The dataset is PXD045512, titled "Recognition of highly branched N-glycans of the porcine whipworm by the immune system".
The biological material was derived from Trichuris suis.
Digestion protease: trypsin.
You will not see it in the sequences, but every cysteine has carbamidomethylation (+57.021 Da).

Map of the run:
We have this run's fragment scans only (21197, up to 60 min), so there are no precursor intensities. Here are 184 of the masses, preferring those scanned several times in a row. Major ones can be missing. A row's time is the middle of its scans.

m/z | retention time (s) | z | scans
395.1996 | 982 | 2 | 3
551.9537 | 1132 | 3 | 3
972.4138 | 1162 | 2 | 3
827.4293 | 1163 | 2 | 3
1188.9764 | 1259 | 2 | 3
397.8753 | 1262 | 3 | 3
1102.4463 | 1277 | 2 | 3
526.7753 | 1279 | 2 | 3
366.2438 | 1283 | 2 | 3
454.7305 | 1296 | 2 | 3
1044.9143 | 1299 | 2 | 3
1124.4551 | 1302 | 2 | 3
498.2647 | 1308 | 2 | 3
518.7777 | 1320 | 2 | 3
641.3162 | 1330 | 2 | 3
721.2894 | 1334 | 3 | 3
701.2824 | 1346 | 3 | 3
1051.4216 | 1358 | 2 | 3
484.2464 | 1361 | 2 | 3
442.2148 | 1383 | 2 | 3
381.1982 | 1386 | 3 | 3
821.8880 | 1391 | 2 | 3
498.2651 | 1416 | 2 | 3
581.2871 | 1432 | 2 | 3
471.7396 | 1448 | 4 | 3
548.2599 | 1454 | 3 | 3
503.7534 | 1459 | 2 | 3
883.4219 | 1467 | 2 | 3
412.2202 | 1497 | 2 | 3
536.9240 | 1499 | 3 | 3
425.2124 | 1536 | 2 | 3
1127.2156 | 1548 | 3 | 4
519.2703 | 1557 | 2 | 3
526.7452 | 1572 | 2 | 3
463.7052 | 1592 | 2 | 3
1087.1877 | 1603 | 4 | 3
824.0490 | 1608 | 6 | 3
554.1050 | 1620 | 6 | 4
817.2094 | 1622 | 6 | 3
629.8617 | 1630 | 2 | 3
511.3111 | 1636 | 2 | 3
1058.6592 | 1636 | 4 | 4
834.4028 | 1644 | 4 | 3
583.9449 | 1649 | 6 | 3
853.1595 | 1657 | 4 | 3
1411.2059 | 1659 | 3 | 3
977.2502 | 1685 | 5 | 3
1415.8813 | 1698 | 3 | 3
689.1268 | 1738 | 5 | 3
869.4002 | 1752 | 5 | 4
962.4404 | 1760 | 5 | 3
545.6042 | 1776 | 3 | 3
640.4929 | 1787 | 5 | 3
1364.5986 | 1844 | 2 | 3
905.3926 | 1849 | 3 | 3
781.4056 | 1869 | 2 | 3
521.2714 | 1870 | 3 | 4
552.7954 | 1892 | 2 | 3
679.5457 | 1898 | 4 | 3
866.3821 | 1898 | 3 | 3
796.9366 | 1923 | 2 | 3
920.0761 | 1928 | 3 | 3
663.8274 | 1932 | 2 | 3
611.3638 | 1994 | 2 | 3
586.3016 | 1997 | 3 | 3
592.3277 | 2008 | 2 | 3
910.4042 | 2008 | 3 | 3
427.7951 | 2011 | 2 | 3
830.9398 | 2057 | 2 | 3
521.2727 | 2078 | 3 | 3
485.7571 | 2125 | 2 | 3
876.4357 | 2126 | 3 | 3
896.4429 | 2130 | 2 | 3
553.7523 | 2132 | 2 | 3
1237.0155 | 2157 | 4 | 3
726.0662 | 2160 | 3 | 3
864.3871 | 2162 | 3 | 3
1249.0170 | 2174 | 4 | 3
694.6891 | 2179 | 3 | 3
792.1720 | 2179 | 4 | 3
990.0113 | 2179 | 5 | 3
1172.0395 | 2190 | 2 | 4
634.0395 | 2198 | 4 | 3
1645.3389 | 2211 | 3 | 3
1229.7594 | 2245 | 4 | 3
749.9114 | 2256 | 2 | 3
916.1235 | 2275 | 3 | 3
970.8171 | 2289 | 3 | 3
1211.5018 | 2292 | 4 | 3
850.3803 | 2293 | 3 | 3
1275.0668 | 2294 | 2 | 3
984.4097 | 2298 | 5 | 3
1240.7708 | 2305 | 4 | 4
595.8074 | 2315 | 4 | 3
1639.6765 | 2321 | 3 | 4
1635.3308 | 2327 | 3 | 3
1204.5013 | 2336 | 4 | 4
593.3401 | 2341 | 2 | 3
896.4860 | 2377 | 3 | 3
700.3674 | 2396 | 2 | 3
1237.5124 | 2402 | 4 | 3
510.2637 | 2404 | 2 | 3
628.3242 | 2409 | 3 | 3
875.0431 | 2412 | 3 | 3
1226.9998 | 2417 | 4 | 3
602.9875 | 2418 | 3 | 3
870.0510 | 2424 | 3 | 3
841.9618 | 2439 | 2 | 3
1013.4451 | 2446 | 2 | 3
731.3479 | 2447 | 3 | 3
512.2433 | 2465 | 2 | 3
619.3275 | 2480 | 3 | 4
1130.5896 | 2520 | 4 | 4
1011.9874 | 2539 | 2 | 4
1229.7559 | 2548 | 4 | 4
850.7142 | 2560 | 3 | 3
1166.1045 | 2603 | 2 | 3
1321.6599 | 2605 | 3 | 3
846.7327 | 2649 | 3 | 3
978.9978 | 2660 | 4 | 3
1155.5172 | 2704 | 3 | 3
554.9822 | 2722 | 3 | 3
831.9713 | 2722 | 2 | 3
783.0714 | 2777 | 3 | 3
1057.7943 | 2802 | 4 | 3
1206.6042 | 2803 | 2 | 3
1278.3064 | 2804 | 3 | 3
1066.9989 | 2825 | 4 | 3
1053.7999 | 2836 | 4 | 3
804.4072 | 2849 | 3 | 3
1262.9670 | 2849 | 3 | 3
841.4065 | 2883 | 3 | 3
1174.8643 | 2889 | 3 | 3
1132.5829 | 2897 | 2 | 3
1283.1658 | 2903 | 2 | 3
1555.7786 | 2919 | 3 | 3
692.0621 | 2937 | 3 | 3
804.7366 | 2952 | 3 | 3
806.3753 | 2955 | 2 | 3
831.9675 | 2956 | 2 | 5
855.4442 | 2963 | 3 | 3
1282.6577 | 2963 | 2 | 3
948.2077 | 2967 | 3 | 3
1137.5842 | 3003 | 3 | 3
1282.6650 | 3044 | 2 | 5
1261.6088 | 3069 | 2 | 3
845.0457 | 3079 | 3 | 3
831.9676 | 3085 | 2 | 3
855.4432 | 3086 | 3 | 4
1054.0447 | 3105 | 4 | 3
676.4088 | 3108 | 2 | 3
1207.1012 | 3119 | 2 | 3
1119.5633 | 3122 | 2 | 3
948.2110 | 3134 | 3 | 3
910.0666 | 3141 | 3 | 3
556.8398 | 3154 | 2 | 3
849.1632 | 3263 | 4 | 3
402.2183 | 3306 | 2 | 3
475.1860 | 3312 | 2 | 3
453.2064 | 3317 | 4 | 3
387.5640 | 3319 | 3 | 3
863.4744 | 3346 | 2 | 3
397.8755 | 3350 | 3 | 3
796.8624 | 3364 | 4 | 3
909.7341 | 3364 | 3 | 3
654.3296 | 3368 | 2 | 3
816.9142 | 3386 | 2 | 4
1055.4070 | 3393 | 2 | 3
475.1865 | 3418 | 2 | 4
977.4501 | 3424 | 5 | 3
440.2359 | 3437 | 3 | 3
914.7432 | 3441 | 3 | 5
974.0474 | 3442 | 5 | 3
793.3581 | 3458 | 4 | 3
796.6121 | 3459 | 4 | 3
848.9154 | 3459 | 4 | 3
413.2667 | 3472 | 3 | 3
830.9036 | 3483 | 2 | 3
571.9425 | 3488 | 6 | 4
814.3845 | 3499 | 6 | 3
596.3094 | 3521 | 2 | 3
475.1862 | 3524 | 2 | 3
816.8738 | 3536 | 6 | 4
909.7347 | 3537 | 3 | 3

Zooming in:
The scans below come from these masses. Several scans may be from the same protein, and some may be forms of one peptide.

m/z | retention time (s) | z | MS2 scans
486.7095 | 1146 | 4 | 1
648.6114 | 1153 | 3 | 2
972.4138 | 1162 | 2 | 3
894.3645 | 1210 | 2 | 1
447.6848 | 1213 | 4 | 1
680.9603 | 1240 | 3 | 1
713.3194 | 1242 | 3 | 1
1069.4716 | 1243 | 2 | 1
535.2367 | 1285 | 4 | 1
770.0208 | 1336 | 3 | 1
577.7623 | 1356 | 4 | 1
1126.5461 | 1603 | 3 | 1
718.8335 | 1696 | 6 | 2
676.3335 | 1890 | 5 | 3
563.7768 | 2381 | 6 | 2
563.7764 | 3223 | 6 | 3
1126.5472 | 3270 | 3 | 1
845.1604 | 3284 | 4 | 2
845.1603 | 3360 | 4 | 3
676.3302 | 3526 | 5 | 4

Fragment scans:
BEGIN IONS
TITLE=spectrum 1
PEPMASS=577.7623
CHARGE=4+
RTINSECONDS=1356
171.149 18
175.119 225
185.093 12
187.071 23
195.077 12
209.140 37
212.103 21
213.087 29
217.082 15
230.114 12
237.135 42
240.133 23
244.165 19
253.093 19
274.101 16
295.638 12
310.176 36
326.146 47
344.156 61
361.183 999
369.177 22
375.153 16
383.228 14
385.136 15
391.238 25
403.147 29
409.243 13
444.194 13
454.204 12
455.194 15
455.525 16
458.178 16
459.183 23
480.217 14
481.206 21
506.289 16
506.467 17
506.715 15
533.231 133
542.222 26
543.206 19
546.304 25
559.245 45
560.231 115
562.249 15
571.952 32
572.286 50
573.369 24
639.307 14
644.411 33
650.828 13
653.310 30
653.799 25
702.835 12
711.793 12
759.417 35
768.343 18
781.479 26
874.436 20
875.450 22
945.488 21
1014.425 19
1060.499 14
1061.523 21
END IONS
Rank 1: HVEDHCHVHPDADGYRPPVA (good)
Peaks accounted for: y4 383.228, y7 759.417, y8 874.436, y9 945.488, y10 1060.499, b2 237.135, b4 481.206, b7++ 458.178, b8 1014.425, b11+++ 455.194, y12-NH3++ 639.307, a2 209.140, b11+++ isotope 455.525

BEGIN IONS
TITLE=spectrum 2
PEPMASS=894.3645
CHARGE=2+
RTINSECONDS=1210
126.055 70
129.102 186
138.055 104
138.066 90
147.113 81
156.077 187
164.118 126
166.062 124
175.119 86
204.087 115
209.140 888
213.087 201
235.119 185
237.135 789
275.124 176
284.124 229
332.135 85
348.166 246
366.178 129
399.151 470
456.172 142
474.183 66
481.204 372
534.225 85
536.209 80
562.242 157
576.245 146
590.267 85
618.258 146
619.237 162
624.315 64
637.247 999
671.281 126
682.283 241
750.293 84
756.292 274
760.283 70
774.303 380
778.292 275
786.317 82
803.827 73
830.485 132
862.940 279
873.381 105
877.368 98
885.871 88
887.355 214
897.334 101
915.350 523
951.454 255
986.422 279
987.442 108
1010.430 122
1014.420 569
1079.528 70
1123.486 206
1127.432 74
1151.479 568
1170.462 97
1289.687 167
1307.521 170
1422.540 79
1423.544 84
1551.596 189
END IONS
Against scan 1, the neutral mass is about 520.31 Da lighter. Shared peaks include scan 1's b2, b4 and b8.
Rank 1: HVEDHCHVHPDADGY (firm)
Peaks accounted for: y6 637.247, y7 774.303, y8 873.381, y9 1010.430, y10 1170.462, y11 1307.521, y12 1422.540, y13 1551.596, b2 237.135, b3 366.178, b4 481.204, b5 618.258, b6 778.292, b7 915.350, b8 1014.420, b9 1151.479, b9++ 576.245, b11++ 682.283, b14++ 803.827, y6-H2O 619.237, y7-H2O 756.292, b3-H2O 348.166, b6-H2O 760.283, b7-H2O 897.334, a2 209.140, a5 590.267, a6 750.293, a7 887.355, a8 986.422, a9 1123.486, internal PD 213.087, internal HP 235.119, internal PDA 284.124, internal PDAD 399.151, internal PDADG 456.172, internal HCHV 534.225, y12 isotope 1423.544

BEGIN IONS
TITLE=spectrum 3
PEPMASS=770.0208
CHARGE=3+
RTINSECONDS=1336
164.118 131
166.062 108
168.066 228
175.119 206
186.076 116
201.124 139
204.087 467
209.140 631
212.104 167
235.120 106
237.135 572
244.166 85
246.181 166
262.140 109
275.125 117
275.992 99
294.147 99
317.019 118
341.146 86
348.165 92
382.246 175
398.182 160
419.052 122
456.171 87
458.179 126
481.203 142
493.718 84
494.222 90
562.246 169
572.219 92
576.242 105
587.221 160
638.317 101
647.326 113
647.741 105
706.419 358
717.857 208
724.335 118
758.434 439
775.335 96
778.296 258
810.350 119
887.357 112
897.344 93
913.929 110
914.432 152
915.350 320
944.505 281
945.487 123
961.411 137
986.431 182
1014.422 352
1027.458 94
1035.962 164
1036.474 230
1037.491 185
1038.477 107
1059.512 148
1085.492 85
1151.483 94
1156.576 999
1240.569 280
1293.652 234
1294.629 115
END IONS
The same neutral mass as scan 1, in a different charge state and at about the same time. Recurring here: scan 1's b2, b4, b7++, b8 and y9.
Rank 1: HVEDHCHVHPDADGYRPPVA (fair)
Peaks accounted for: y9 945.487, y12 1294.629, y16++ 914.432, y18++ 1036.474, y19+++ 724.335, b2 237.135, b4 481.203, b6 778.296, b7 915.350, b7++ 458.179, b8 1014.422, b9 1151.483, b9++ 576.242, y18-H2O++ 1027.458, b3-H2O 348.165, b7-H2O 897.344, a2 209.140, a7 887.357, a8 986.431, internal PDADG 456.171

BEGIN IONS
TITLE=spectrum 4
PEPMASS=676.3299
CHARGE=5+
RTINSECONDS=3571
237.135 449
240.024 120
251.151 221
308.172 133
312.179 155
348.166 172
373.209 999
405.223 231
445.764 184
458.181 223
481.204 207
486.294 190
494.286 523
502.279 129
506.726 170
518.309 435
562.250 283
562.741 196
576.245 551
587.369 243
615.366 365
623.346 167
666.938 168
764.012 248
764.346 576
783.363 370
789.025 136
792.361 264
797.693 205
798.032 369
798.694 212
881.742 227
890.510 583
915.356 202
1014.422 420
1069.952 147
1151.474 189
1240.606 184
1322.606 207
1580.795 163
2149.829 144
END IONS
Relative to scan 1, this peptide measures about 1069.59 Da heavier. Recurring here: that scan's b2, b4, b7++ and b8.
Rank 1: HVEDHCHVHPDADGYRPPVATPPGIHIPEK (good)
Peaks accounted for: y3 373.209, y4 486.294, y5 623.346, y5++ 312.179, y8 890.510, y8++ 445.764, y9++ 494.286, b2 237.135, b4 481.204, b7 915.356, b7++ 458.181, b8 1014.422, b9 1151.474, b9++ 576.245, b20+++ 764.012, b21+++ 797.693, b3-H2O 348.166, internal IH 251.151, internal GIH 308.172, internal PGIH 405.223, internal PPGIH 502.279, internal PGIHI 518.309, internal PPGIHI 615.366, b20+++ isotope 764.346, b21+++ isotope 798.032

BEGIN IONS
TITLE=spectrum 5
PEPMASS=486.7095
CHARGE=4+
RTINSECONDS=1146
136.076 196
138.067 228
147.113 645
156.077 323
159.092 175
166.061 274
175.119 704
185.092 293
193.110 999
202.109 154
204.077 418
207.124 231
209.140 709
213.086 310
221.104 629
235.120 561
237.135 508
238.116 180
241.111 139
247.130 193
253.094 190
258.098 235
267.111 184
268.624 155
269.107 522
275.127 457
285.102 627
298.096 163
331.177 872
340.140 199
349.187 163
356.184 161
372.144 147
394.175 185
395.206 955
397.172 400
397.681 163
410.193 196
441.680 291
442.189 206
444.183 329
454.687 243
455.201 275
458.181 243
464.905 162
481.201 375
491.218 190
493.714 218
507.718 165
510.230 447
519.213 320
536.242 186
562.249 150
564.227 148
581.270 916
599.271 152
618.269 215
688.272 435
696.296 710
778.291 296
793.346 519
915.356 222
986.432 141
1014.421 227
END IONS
Relative to scan 2, the neutral mass is about 156.09 Da heavier. Shared peaks include scan 2's b2, b4, b5, b6, b7 and b8. Moved by the same mass: scan 2's y6 to 793.346 (y7 here).
Rank 1: HVEDHCHVHPDADGYR (firm)
Peaks accounted for: y1 175.119, y3 395.206, y4 510.230, y5 581.270, y6 696.296, y7 793.346, y7++ 397.172, b2 237.135, b4 481.201, b5 618.269, b6 778.291, b7 915.356, b7++ 458.181, b8 1014.421, b8++ 507.718, y6-NH3++ 340.140, a2 209.140, a8 986.432, imm. Y 136.076

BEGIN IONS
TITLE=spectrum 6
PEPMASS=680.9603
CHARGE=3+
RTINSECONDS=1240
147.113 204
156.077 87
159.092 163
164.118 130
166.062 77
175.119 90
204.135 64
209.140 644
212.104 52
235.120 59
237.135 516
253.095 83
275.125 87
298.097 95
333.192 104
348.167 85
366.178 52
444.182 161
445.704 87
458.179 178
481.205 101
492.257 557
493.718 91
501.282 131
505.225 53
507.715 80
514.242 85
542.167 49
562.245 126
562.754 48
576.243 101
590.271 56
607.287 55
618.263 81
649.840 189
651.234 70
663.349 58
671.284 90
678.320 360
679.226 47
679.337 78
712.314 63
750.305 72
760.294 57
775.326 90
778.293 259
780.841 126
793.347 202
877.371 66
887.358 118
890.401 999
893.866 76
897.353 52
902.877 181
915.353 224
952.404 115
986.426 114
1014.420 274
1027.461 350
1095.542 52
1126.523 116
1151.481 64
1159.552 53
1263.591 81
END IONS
Relative to scan 5, this peptide measures about 97.05 Da heavier. Recurring here: scan 5's b2, b4, b5, b6, b7, b7++, b8 and b8++. Shifted by that mass: scan 5's y3 to 492.257 (y4 here), y4 to 607.287 (y5 here), y5 to 678.320 (y6 here), y6 to 793.347 (y7 here), y7 to 890.401 (y8 here).
Rank 1: HVEDHCHVHPDADGYRP (firm)
Peaks accounted for: y4 492.257, y5 607.287, y6 678.320, y7 793.347, y8 890.401, y8++ 445.704, y9 1027.461, y10 1126.523, y11 1263.591, y12++ 712.314, y13++ 780.841, y15++ 902.877, y16++ 952.404, b2 237.135, b3 366.178, b4 481.205, b5 618.263, b6 778.293, b7 915.353, b7++ 458.179, b8 1014.420, b8++ 507.715, b9 1151.481, b9++ 576.243, y9-H2O++ 505.225, y15-H2O++ 893.866, b3-H2O 348.167, a2 209.140, a5 590.271, a6 750.305, a7 887.358, a8 986.426, internal HP 235.120, internal DH 253.095, internal HC 298.097, internal EDHC 542.167

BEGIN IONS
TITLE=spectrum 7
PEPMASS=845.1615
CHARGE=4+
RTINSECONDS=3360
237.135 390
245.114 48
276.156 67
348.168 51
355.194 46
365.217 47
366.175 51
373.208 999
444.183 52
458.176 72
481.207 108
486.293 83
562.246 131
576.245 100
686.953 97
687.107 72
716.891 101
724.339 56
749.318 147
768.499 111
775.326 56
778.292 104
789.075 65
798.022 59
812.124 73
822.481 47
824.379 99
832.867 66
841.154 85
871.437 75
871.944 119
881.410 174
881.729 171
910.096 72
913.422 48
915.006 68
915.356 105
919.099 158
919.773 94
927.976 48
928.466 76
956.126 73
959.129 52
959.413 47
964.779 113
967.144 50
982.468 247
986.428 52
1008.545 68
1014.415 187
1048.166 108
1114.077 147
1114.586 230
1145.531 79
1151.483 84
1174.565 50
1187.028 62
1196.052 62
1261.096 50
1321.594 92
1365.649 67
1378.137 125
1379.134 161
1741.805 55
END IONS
Same neutral mass as scan 4, in a different charge state, but 4 min earlier. Shared peaks include that scan's b4, b7, b7++, b8, b9, b9++, y3 and y4.
Rank 1: HVEDHCHVHPDADGYRPPVATPPGIHIPEK (firm)
Peaks accounted for: y2 276.156, y3 373.208, y4 486.293, y17++ 915.006, y21++ 1114.077, b2 237.135, b3 366.175, b4 481.207, b6 778.292, b7 915.356, b7++ 458.176, b8 1014.415, b9 1151.483, b9++ 576.245, b13++ 775.326, b20++ 1145.531, b21++ 1196.052, b24++ 1321.594, b24+++ 881.410, b25++ 1378.137, b25+++ 919.099, b26+++ 964.779, y3-H2O 355.194, b3-H2O 348.168, b21-H2O++ 1187.028, a8 986.428, internal PPVA 365.217, y21++ isotope 1114.586

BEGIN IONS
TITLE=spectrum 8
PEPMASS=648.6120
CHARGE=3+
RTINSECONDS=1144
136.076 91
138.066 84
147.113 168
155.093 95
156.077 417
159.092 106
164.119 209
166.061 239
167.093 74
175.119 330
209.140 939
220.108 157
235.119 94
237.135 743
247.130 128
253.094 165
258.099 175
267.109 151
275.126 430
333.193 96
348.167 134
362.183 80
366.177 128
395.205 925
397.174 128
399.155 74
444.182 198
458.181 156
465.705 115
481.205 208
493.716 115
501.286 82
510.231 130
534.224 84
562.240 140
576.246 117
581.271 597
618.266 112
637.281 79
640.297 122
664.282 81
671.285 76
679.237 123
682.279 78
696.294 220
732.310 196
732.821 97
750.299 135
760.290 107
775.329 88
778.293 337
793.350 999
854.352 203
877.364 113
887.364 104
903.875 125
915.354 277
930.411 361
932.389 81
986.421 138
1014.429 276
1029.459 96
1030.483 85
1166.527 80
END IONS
The same neutral mass as scan 5, at another charge and at about the same time. Recurring here: that scan's b8, y1, y3, y4, y5, y6, y7 and y7++.
Rank 1: HVEDHCHVHPDADGYR (firm)
Peaks accounted for: y1 175.119, y3 395.205, y4 510.231, y5 581.271, y6 696.294, y7 793.350, y7++ 397.174, y8 930.411, y8++ 465.705, y9 1029.459, y10 1166.527, y12++ 732.310, y14++ 854.352, y15++ 903.875, b2 237.135, b3 366.177, b4 481.205, b5 618.266, b6 778.293, b7 915.354, b7++ 458.181, b8 1014.429, b9++ 576.246, b11++ 682.279, b13++ 775.329, b3-H2O 348.167, b6-H2O 760.290, a2 209.140, a6 750.299, a7 887.364, internal HP 235.119, internal DH 253.094, internal PDAD 399.155, internal HCHV 534.224, imm. Y 136.076

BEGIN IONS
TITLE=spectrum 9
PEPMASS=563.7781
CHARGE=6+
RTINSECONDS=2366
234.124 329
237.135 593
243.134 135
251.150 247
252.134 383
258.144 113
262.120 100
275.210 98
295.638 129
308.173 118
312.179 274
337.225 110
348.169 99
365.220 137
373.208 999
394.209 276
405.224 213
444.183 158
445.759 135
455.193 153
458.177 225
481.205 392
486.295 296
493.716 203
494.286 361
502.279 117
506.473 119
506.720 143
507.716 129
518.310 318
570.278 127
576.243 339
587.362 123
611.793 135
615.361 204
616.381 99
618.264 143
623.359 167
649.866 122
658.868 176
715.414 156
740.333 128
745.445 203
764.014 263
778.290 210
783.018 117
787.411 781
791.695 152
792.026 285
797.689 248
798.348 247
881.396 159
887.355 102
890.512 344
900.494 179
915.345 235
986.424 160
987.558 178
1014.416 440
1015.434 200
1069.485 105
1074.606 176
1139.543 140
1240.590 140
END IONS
Same neutral mass as scan 7, at another charge, but 17 min earlier. Recurring here: scan 7's b6, b7, b7++, b8, b9++, b24+++, y3 and y4.
Rank 1: HVEDHCHVHPDADGYRPPVATPPGIHIPEK (firm)
Peaks accounted for: y3 373.208, y4 486.295, y5 623.359, y5++ 312.179, y8 890.512, y8++ 445.759, y9 987.558, y9++ 494.286, b2 237.135, b4 481.205, b5 618.264, b6 778.290, b7 915.345, b7++ 458.177, b8 1014.416, b8++ 507.716, b9++ 576.243, b11+++ 455.193, b19+++ 740.333, b20+++ 764.014, b21+++ 797.689, b24+++ 881.396, y2-H2O 258.144, b3-H2O 348.169, a7 887.355, a8 986.424, internal IH 251.150, internal PPG 252.134, internal GIH 308.173, internal PPVA 365.220, internal PGIH 405.224, internal PPGIH 502.279, internal PGIHI 518.310, internal PPGIHI 615.361

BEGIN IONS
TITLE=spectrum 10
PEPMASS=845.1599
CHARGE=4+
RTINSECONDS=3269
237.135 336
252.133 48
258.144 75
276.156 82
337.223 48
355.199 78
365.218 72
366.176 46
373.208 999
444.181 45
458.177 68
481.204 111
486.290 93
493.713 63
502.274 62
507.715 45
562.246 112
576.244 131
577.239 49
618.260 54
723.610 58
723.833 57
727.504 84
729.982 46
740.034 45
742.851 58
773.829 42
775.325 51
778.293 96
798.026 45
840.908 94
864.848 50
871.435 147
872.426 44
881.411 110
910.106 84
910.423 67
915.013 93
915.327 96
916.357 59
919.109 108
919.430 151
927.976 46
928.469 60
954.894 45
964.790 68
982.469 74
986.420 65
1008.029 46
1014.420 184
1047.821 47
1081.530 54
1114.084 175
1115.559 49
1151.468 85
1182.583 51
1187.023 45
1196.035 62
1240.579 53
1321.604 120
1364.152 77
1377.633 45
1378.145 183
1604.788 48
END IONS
Same neutral mass as scan 4, in a different charge state, but 5 min earlier. Shared peaks include scan 4's b2, b4, b7++, b8, b9, b9++, y3 and y4.
Rank 1: HVEDHCHVHPDADGYRPPVATPPGIHIPEK (firm)
Peaks accounted for: y2 276.156, y3 373.208, y4 486.290, y17++ 915.013, y19++ 1008.029, y21++ 1114.084, y28+++ 1047.821, b2 237.135, b3 366.176, b4 481.204, b5 618.260, b6 778.293, b7++ 458.177, b8 1014.420, b8++ 507.715, b9 1151.468, b9++ 576.244, b13++ 775.325, b21++ 1196.035, b24++ 1321.604, b24+++ 881.411, b25++ 1378.145, b25+++ 919.109, b26+++ 964.790, y2-H2O 258.144, y3-H2O 355.199, b16-NH3++ 954.894, b21-H2O++ 1187.023, a8 986.420, p-NH3++++ 840.908, internal PPG 252.133, internal PPVA 365.218, internal PPGIH 502.274

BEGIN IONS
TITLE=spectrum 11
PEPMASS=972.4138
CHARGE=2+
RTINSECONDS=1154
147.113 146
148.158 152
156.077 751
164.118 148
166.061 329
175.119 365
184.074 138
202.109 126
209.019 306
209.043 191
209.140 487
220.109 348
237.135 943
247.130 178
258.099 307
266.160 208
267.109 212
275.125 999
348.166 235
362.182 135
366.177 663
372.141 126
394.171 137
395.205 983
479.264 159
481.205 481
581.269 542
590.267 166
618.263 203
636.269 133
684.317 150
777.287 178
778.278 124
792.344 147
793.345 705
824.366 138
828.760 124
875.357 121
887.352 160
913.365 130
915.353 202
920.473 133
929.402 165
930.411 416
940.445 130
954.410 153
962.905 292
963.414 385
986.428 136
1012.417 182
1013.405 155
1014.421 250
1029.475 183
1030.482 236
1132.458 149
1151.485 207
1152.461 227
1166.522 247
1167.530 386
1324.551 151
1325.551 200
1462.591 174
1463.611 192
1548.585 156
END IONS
The same neutral mass as scan 8, at another charge and at about the same time. Recurring here: scan 8's b7, b8, y1, y3, y5, y7, y8 and y9.
Rank 1: HVEDHCHVHPDADGYR (firm)
Peaks accounted for: y1 175.119, y3 395.205, y5 581.269, y7 793.345, y8 930.411, y9 1029.475, b2 237.135, b3 366.177, b4 481.205, b5 618.263, b7 915.353, b8 1014.421, b9 1151.485, b3-H2O 348.166, a2 209.140, a5 590.267, a7 887.352, a8 986.428, p-H2O++ 963.414, y9 isotope 1030.482

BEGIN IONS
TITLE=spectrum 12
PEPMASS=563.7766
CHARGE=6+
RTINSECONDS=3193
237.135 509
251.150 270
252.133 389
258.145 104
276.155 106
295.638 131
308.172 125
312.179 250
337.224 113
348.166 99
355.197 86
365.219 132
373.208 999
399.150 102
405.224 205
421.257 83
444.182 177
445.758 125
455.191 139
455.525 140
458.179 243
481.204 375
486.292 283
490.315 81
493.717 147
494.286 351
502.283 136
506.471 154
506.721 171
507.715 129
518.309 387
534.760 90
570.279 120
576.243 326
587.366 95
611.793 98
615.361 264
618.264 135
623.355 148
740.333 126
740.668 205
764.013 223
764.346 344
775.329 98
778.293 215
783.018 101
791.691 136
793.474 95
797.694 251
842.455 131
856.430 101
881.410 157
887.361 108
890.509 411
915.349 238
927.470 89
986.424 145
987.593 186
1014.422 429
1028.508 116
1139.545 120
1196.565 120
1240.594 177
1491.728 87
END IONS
The same neutral mass as scan 7, at another charge, but 3 min earlier. Recurring here: scan 7's b7, b7++, b8, b9++, b24+++, y2, y3 and y4.
Rank 1: HVEDHCHVHPDADGYRPPVATPPGIHIPEK (firm)
Peaks accounted for: y2 276.155, y3 373.208, y4 486.292, y5 623.355, y5++ 312.179, y8 890.509, y8++ 445.758, y9++ 494.286, b2 237.135, b4 481.204, b5 618.264, b6 778.293, b7 915.349, b7++ 458.179, b8 1014.422, b8++ 507.715, b9++ 576.243, b11+++ 455.191, b19+++ 740.333, b20+++ 764.013, b21+++ 797.694, b24+++ 881.410, y2-H2O 258.145, y3-H2O 355.197, b3-H2O 348.166, a7 887.361, a8 986.424, internal IH 251.150, internal PPG 252.133, internal GIH 308.172, internal PPVA 365.219, internal PDAD 399.150, internal PGIH 405.224, internal GIHI 421.257, internal PGIHI 518.309, internal PPGIHI 615.361, b11+++ isotope 455.525, b19+++ isotope 740.668, b20+++ isotope 764.346

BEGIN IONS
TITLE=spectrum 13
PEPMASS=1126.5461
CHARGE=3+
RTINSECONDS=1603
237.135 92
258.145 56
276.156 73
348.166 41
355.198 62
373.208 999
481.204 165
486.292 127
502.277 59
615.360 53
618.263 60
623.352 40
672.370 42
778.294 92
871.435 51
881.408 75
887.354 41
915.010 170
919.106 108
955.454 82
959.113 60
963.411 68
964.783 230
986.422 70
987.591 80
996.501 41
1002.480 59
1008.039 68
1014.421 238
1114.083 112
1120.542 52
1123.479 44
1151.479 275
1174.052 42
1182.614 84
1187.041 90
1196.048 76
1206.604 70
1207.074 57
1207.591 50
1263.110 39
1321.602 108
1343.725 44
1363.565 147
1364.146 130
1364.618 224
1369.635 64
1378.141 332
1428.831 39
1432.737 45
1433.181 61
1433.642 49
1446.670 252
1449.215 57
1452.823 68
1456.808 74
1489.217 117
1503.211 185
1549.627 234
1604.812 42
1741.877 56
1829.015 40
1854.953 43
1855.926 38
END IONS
The same neutral mass as scan 7, in a different charge state, but 29 min earlier. Shared peaks include that scan's b21++, b24++, b25++, y2, y3, y4, y17++ and y21++.
Rank 1: HVEDHCHVHPDADGYRPPVATPPGIHIPEK (firm)
Peaks accounted for: y2 276.156, y3 373.208, y4 486.292, y5 623.352, y14 1452.823, y17 1829.015, y17++ 915.010, y19++ 1008.039, y21++ 1114.083, y22++ 1182.614, y26++ 1449.215, b2 237.135, b4 481.204, b5 618.263, b6 778.294, b8 1014.421, b9 1151.479, b11 1363.565, b13 1549.627, b16++ 963.411, b21++ 1196.048, b24++ 1321.602, b25++ 1378.141, b26++ 1446.670, b27++ 1503.211, y2-H2O 258.145, y3-H2O 355.198, b3-H2O 348.166, b21-H2O++ 1187.041, b25-NH3++ 1369.635, a8 986.422, a9 1123.479, p-H2O+++ 1120.542, internal PPGIH 502.277, internal PPGIHI 615.360

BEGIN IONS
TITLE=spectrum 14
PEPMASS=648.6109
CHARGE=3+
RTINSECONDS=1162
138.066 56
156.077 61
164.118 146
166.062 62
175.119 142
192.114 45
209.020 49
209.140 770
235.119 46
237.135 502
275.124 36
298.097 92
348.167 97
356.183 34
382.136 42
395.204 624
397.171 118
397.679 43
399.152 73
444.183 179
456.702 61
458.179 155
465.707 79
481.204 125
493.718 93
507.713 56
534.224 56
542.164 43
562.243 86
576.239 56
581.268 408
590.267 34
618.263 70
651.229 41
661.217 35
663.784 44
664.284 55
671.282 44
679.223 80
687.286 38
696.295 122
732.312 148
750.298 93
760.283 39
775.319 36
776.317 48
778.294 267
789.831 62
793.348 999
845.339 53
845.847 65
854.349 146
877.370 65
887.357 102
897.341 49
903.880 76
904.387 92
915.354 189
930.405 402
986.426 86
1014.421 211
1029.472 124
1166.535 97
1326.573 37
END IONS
The same neutral mass as scan 5, at another charge and at about the same time. Recurring here: scan 5's b7++, b8, b8++, y1, y3, y5, y6 and y7.
Rank 1: HVEDHCHVHPDADGYR (firm)
Peaks accounted for: y1 175.119, y3 395.204, y5 581.268, y6 696.295, y7 793.348, y8 930.405, y8++ 465.707, y9 1029.472, y10 1166.535, y11 1326.573, y11++ 663.784, y12++ 732.312, y13++ 789.831, y14++ 854.349, y15++ 903.880, b2 237.135, b4 481.204, b5 618.263, b6 778.294, b7 915.354, b7++ 458.179, b8 1014.421, b8++ 507.713, b9++ 576.239, b13++ 775.319, y7-NH3 776.317, y8-H2O++ 456.702, y14-H2O++ 845.339, b3-H2O 348.167, b6-H2O 760.283, b7-H2O 897.341, a2 209.140, a5 590.267, a6 750.298, a7 887.357, a8 986.426, internal HP 235.119, internal HC 298.097, internal EDH 382.136, internal PDAD 399.152, internal HCHV 534.224, internal EDHC 542.164, y11++ isotope 664.284, y14-H2O++ isotope 845.847, y15++ isotope 904.387

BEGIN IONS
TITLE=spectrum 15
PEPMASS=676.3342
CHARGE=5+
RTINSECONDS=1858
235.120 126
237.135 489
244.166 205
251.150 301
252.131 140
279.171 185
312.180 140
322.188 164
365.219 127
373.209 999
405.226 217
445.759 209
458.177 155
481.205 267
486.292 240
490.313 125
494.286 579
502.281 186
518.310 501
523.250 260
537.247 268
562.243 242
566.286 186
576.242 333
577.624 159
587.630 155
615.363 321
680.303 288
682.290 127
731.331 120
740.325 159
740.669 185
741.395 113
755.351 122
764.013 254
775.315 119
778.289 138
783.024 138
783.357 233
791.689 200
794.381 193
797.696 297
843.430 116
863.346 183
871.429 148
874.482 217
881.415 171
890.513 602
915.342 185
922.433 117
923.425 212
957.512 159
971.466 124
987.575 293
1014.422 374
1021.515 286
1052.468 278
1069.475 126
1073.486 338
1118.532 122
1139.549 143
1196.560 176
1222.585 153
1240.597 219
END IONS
The same neutral mass as scan 9, in a different charge state, but 8 min earlier. Shared peaks include scan 9's b20+++, b21+++, y3, y4, y5++, y8, y8++ and y9++.
Rank 1: HVEDHCHVHPDADGYRPPVATPPGIHIPEK (firm)
Peaks accounted for: y3 373.209, y4 486.292, y5++ 312.180, y8 890.513, y8++ 445.759, y9++ 494.286, b2 237.135, b4 481.205, b6 778.289, b7++ 458.177, b8 1014.422, b9++ 576.242, b11++ 682.290, b13++ 775.315, b20+++ 764.013, b21+++ 797.696, internal HP 235.120, internal IH 251.150, internal PPVA 365.219, internal PGIH 405.226, internal PPGIH 502.281, internal PGIHI 518.310, internal PPGIHI 615.363

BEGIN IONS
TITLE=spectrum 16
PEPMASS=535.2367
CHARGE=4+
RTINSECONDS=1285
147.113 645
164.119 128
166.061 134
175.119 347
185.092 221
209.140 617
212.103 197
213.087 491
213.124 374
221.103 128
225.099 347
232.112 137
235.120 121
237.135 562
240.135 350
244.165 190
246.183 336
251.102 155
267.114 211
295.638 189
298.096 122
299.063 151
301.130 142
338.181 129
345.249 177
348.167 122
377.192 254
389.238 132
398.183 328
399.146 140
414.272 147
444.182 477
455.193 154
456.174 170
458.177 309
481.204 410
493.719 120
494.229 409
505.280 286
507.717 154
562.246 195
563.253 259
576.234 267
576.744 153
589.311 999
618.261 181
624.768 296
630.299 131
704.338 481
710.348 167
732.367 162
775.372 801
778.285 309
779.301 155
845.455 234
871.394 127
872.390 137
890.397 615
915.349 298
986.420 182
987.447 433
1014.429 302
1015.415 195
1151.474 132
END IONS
Compared with scan 6, this peptide measures about 97.06 Da heavier. The peaks in common include scan 6's b5, b6, b7, b7++, b8, b8++, b9 and b9++. Moved by the same mass: scan 6's y4 to 589.311 (y5 here), y5 to 704.338 (y6 here), y6 to 775.372 (y7 here), y7 to 890.397 (y8 here), y8 to 987.447 (y9 here).
Rank 1: HVEDHCHVHPDADGYRPP (firm)
Peaks accounted for: y2 213.124, y5 589.311, y6 704.338, y7 775.372, y8 890.397, y9 987.447, y9++ 494.229, b2 237.135, b4 481.204, b5 618.261, b6 778.285, b7 915.349, b7++ 458.177, b8 1014.429, b8++ 507.717, b9 1151.474, b9++ 576.234, b10++ 624.768, b11+++ 455.193, y8-H2O 872.390, b3-H2O 348.167, a2 209.140, a3 338.181, a8 986.420, internal PD-CO 185.092, internal PD 213.087, internal HP 235.120, internal HC 298.096, internal GYR 377.192, internal PDADG 456.174

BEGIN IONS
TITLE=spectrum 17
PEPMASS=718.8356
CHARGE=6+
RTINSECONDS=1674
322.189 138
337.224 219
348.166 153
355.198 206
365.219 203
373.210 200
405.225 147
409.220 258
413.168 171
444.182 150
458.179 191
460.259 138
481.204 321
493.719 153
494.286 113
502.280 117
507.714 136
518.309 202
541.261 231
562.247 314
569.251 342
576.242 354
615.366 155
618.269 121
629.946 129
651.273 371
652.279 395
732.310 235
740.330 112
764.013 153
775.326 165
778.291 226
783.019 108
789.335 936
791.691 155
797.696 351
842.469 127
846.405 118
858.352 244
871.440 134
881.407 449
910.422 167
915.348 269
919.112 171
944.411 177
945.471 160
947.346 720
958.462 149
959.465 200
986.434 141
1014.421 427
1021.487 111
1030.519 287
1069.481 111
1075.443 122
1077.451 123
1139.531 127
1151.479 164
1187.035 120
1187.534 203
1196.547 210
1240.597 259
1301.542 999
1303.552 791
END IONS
Against scan 15, this peptide measures about 930.34 Da heavier. Recurring here: scan 15's b4, b6, b7++, b8, b9++, b13++, b20+++ and b21+++. Shifted by that mass, divided by the ion's charge: that scan's y3 to 1303.552 (y10 here), y9++ to 959.465 (y16++ here).
Rank 1: HVEDHCHVHPDADGYRPPVATPPGIHIPEKCGYCSFR (firm)
Peaks accounted for: y2 322.189, y3 409.220, y4 569.251, y5 732.310, y6 789.335, y8 1077.451, y10 1303.552, y10++ 652.279, y16++ 959.465, b4 481.204, b5 618.269, b6 778.291, b7 915.348, b7++ 458.179, b8 1014.421, b8++ 507.714, b9 1151.479, b9++ 576.242, b13++ 775.326, b19+++ 740.330, b20+++ 764.013, b21+++ 797.696, b24+++ 881.407, b25+++ 919.112, b3-H2O 348.166, b21-H2O++ 1187.035, b21-NH3++ 1187.534, internal PEK 355.198, internal PPVA 365.219, internal PGIH 405.225, internal PPGIH 502.280, internal PGIHI 518.309, internal PPGIHI 615.366

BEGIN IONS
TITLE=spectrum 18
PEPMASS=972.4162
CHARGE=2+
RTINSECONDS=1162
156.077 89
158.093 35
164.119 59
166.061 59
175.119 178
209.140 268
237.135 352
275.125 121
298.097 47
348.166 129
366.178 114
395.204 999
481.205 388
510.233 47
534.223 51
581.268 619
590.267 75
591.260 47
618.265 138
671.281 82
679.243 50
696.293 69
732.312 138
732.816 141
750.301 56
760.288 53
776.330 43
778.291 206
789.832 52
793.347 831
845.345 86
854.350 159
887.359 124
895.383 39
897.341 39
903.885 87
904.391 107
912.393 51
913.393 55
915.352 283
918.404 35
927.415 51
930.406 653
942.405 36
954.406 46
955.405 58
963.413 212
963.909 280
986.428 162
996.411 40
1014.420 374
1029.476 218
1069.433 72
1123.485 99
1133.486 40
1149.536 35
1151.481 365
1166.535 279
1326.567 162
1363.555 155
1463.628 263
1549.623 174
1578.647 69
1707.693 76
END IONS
Same neutral mass as scan 8, at another charge and at about the same time. Recurring here: scan 8's y6, y7, y8, y9, y10, y12++, y14++ and y15++.
Rank 1: HVEDHCHVHPDADGYR (firm)
Peaks accounted for: y1 175.119, y3 395.204, y4 510.233, y5 581.268, y6 696.293, y7 793.347, y8 930.406, y9 1029.476, y10 1166.535, y11 1326.567, y12 1463.628, y12++ 732.312, y13 1578.647, y13++ 789.832, y14 1707.693, y14++ 854.350, y15++ 903.885, b2 237.135, b3 366.178, b4 481.205, b5 618.265, b6 778.291, b7 915.352, b8 1014.420, b9 1151.481, b11 1363.555, b13 1549.623, y1-NH3 158.093, y8-H2O 912.393, y14-H2O++ 845.345, b3-H2O 348.166, b6-H2O 760.288, b7-H2O 897.341, b8-H2O 996.411, a2 209.140, a5 590.267, a6 750.301, a7 887.359, a8 986.428, a9 1123.485, p-H2O++ 963.413, p-NH3++ 963.909, internal HC 298.097, internal HCHV 534.223, y12++ isotope 732.816, y15++ isotope 904.391, y8-H2O isotope 913.393

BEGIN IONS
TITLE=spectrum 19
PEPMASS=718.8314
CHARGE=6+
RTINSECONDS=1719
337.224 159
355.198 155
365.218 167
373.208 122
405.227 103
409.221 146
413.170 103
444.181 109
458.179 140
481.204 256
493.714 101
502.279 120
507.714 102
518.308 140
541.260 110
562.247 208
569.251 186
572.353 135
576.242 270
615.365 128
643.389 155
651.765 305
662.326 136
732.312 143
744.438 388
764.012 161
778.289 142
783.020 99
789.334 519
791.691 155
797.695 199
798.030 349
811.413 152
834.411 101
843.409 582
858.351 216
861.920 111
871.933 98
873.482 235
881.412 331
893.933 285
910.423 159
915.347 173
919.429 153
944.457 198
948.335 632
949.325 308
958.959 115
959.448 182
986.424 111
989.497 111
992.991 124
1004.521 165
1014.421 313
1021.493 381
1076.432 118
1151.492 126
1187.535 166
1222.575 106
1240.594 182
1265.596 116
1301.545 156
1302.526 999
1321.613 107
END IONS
The same precursor as scan 17. Recurring here: scan 17's b20+++, b21+++, b24+++, y3, y4, y5, y6 and y16++.
Rank 1: HVEDHCHVHPDADGYRPPVATPPGIHIPEKCGYCSFR (good)
Peaks accounted for: y3 409.221, y4 569.251, y5 732.312, y6 789.334, y16++ 959.448, b4 481.204, b6 778.289, b7 915.347, b7++ 458.179, b8 1014.421, b8++ 507.714, b9 1151.492, b9++ 576.242, b20+++ 764.012, b21+++ 797.695, b24++ 1321.613, b24+++ 881.412, b21-NH3++ 1187.535, a8 986.424, internal PEK 355.198, internal PPVA 365.218, internal PGIH 405.227, internal PPGIH 502.279, internal PGIHI 518.308, internal PPGIHI 615.365, b21+++ isotope 798.030

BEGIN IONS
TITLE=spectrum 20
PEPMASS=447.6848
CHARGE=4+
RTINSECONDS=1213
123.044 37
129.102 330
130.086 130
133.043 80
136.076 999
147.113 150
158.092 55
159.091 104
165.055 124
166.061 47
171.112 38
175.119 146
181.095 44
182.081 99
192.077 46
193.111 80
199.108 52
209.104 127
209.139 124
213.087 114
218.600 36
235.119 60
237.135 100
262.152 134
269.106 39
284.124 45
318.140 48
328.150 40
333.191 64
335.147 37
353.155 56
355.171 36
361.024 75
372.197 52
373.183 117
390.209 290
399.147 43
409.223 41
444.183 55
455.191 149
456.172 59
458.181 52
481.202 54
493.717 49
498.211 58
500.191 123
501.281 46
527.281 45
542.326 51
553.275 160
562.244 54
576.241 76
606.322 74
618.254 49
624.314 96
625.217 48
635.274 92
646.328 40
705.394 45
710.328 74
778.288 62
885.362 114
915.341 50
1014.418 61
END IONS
The same neutral mass as scan 2, in a different charge state and at about the same time. The peaks in common include that scan's b2, b4, b5, b6, b7, b8 and b9++.
Rank 1: HVEDHCHVHPDADGY (firm)
Peaks accounted for: y1 182.081, b2 237.135, b4 481.202, b5 618.254, b6 778.288, b7 915.341, b7++ 458.181, b8 1014.418, b9++ 576.241, b11+++ 455.191, a2 209.139, internal PDA 284.124, internal PDAD 399.147, internal PDADG 456.172, imm. C(cam) 133.043, imm. Y 136.076

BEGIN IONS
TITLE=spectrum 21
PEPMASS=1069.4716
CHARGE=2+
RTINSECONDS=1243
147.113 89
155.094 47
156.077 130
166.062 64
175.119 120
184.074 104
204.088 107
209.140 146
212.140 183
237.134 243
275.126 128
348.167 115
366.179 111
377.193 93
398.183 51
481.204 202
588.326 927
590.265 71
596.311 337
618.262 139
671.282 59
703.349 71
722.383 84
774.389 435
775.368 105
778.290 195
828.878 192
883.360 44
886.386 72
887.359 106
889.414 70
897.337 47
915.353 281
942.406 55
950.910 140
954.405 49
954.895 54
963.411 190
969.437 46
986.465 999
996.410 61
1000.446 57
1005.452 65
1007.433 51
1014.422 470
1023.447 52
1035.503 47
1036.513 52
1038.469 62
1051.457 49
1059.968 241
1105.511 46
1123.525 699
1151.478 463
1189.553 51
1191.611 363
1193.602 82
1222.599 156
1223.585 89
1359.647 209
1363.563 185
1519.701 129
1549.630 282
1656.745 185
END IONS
The same neutral mass as scan 16, at another charge. Shared peaks include that scan's b2, b4, b5, b6, b7, b8, b9 and y7.
Rank 1: HVEDHCHVHPDADGYRPP (firm)
Peaks accounted for: y7 775.368, y11 1223.585, b2 237.134, b3 366.179, b4 481.204, b5 618.262, b6 778.290, b7 915.353, b8 1014.422, b9 1151.478, b11 1363.563, b13 1549.630, b16++ 963.411, y9-H2O 969.437, y16-H2O++ 942.406, b3-H2O 348.167, b7-H2O 897.337, b8-H2O 996.410, b16-H2O++ 954.405, b16-NH3++ 954.895, a2 209.140, a5 590.265, a7 887.359, internal GYR 377.193

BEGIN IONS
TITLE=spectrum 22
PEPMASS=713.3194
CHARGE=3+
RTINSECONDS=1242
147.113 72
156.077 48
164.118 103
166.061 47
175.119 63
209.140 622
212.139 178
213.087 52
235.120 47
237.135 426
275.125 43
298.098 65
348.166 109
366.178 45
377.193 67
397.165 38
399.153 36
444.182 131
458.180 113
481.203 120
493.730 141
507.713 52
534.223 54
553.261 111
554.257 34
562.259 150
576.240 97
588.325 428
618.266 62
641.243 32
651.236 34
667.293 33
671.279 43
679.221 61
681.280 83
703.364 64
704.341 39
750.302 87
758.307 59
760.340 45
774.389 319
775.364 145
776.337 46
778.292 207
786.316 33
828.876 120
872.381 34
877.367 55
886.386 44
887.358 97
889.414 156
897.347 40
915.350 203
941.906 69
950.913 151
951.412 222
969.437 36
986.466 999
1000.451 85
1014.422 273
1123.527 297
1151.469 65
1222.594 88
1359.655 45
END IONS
The same neutral mass as scan 21, at another charge and at about the same time. Shared peaks include that scan's b3, b4, b5, b6, b7, b8, b9 and y7.
Rank 1: HVEDHCHVHPDADGYRPP (firm)
Peaks accounted for: y6 704.341, y7 775.364, y16++ 951.412, b2 237.135, b3 366.178, b4 481.203, b5 618.266, b6 778.292, b7 915.350, b7++ 458.180, b8 1014.422, b8++ 507.713, b9 1151.469, b9++ 576.240, y8-H2O 872.381, y9-H2O 969.437, b3-H2O 348.166, b7-H2O 897.347, a2 209.140, a6 750.302, a7 887.358, internal GYR 377.193, internal CHV 397.165, internal PDAD 399.153, internal HCHV 534.223

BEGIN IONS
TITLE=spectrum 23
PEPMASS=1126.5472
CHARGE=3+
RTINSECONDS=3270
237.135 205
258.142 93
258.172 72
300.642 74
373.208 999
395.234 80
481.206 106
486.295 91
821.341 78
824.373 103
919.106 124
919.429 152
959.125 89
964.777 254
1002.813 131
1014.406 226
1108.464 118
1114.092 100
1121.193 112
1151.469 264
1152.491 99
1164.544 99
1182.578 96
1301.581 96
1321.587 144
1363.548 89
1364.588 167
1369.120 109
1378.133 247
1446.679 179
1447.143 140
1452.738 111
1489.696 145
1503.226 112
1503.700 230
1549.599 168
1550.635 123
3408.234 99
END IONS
The same neutral mass as scan 7, at another charge. Recurring here: scan 7's b4, b8, b9, b24++, b25++, y3, y4 and y21++.
Rank 1: HVEDHCHVHPDADGYRPPVATPPGIHIPEK (good)
Peaks accounted for: y3 373.208, y4 486.295, y21++ 1114.092, b2 237.135, b4 481.206, b8 1014.406, b9 1151.469, b11 1363.548, b13 1549.599, b24++ 1321.587, b25++ 1378.133, b26++ 1446.679, b27++ 1503.226, y2-H2O 258.142, b25-H2O++ 1369.120

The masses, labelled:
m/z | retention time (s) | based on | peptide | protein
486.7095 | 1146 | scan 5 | HVEDHCHVHPDADGYR | Uncharacterized protein (A0A085N0C9)
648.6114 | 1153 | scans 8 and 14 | HVEDHCHVHPDADGYR | Uncharacterized protein (A0A085N0C9)
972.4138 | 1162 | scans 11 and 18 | HVEDHCHVHPDADGYR | Uncharacterized protein (A0A085N0C9)
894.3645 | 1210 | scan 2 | HVEDHCHVHPDADGY | Uncharacterized protein (A0A085N0C9)
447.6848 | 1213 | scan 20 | HVEDHCHVHPDADGY | Uncharacterized protein (A0A085N0C9)
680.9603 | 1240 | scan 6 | HVEDHCHVHPDADGYRP | Uncharacterized protein (A0A085N0C9)
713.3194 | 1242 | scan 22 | HVEDHCHVHPDADGYRPP | Uncharacterized protein (A0A085N0C9)
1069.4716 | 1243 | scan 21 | HVEDHCHVHPDADGYRPP | Uncharacterized protein (A0A085N0C9)
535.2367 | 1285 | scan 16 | HVEDHCHVHPDADGYRPP | Uncharacterized protein (A0A085N0C9)
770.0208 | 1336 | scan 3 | HVEDHCHVHPDADGYRPPVA (uncertain) | Uncharacterized protein (A0A085N0C9), if the peptide is right
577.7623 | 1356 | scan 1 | HVEDHCHVHPDADGYRPPVA | Uncharacterized protein (A0A085N0C9)
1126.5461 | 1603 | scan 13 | HVEDHCHVHPDADGYRPPVATPPGIHIPEK | Uncharacterized protein (A0A085N0C9)
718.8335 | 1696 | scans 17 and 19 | HVEDHCHVHPDADGYRPPVATPPGIHIPEKCGYCSFR | Uncharacterized protein (A0A085N0C9)
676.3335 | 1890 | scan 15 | HVEDHCHVHPDADGYRPPVATPPGIHIPEK | Uncharacterized protein (A0A085N0C9)
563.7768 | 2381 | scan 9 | HVEDHCHVHPDADGYRPPVATPPGIHIPEK | Uncharacterized protein (A0A085N0C9)
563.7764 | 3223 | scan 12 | HVEDHCHVHPDADGYRPPVATPPGIHIPEK | Uncharacterized protein (A0A085N0C9)
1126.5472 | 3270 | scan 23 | HVEDHCHVHPDADGYRPPVATPPGIHIPEK | Uncharacterized protein (A0A085N0C9)
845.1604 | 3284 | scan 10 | HVEDHCHVHPDADGYRPPVATPPGIHIPEK | Uncharacterized protein (A0A085N0C9)
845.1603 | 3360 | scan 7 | HVEDHCHVHPDADGYRPPVATPPGIHIPEK | Uncharacterized protein (A0A085N0C9)
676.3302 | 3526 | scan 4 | HVEDHCHVHPDADGYRPPVATPPGIHIPEK | Uncharacterized protein (A0A085N0C9)

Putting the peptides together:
- Scans 1, 2, 4, 5, 6, 7, 8, 9, 10, 11, 12, 13, 14, 15, 16, 17, 18, 19, 20, 21, 22 and 23: 7 peptides of Uncharacterized protein (M514_10152, A0A085N0C9). These scans cover residues 216-252 of its 408 residues. Scan 3 may belong here too.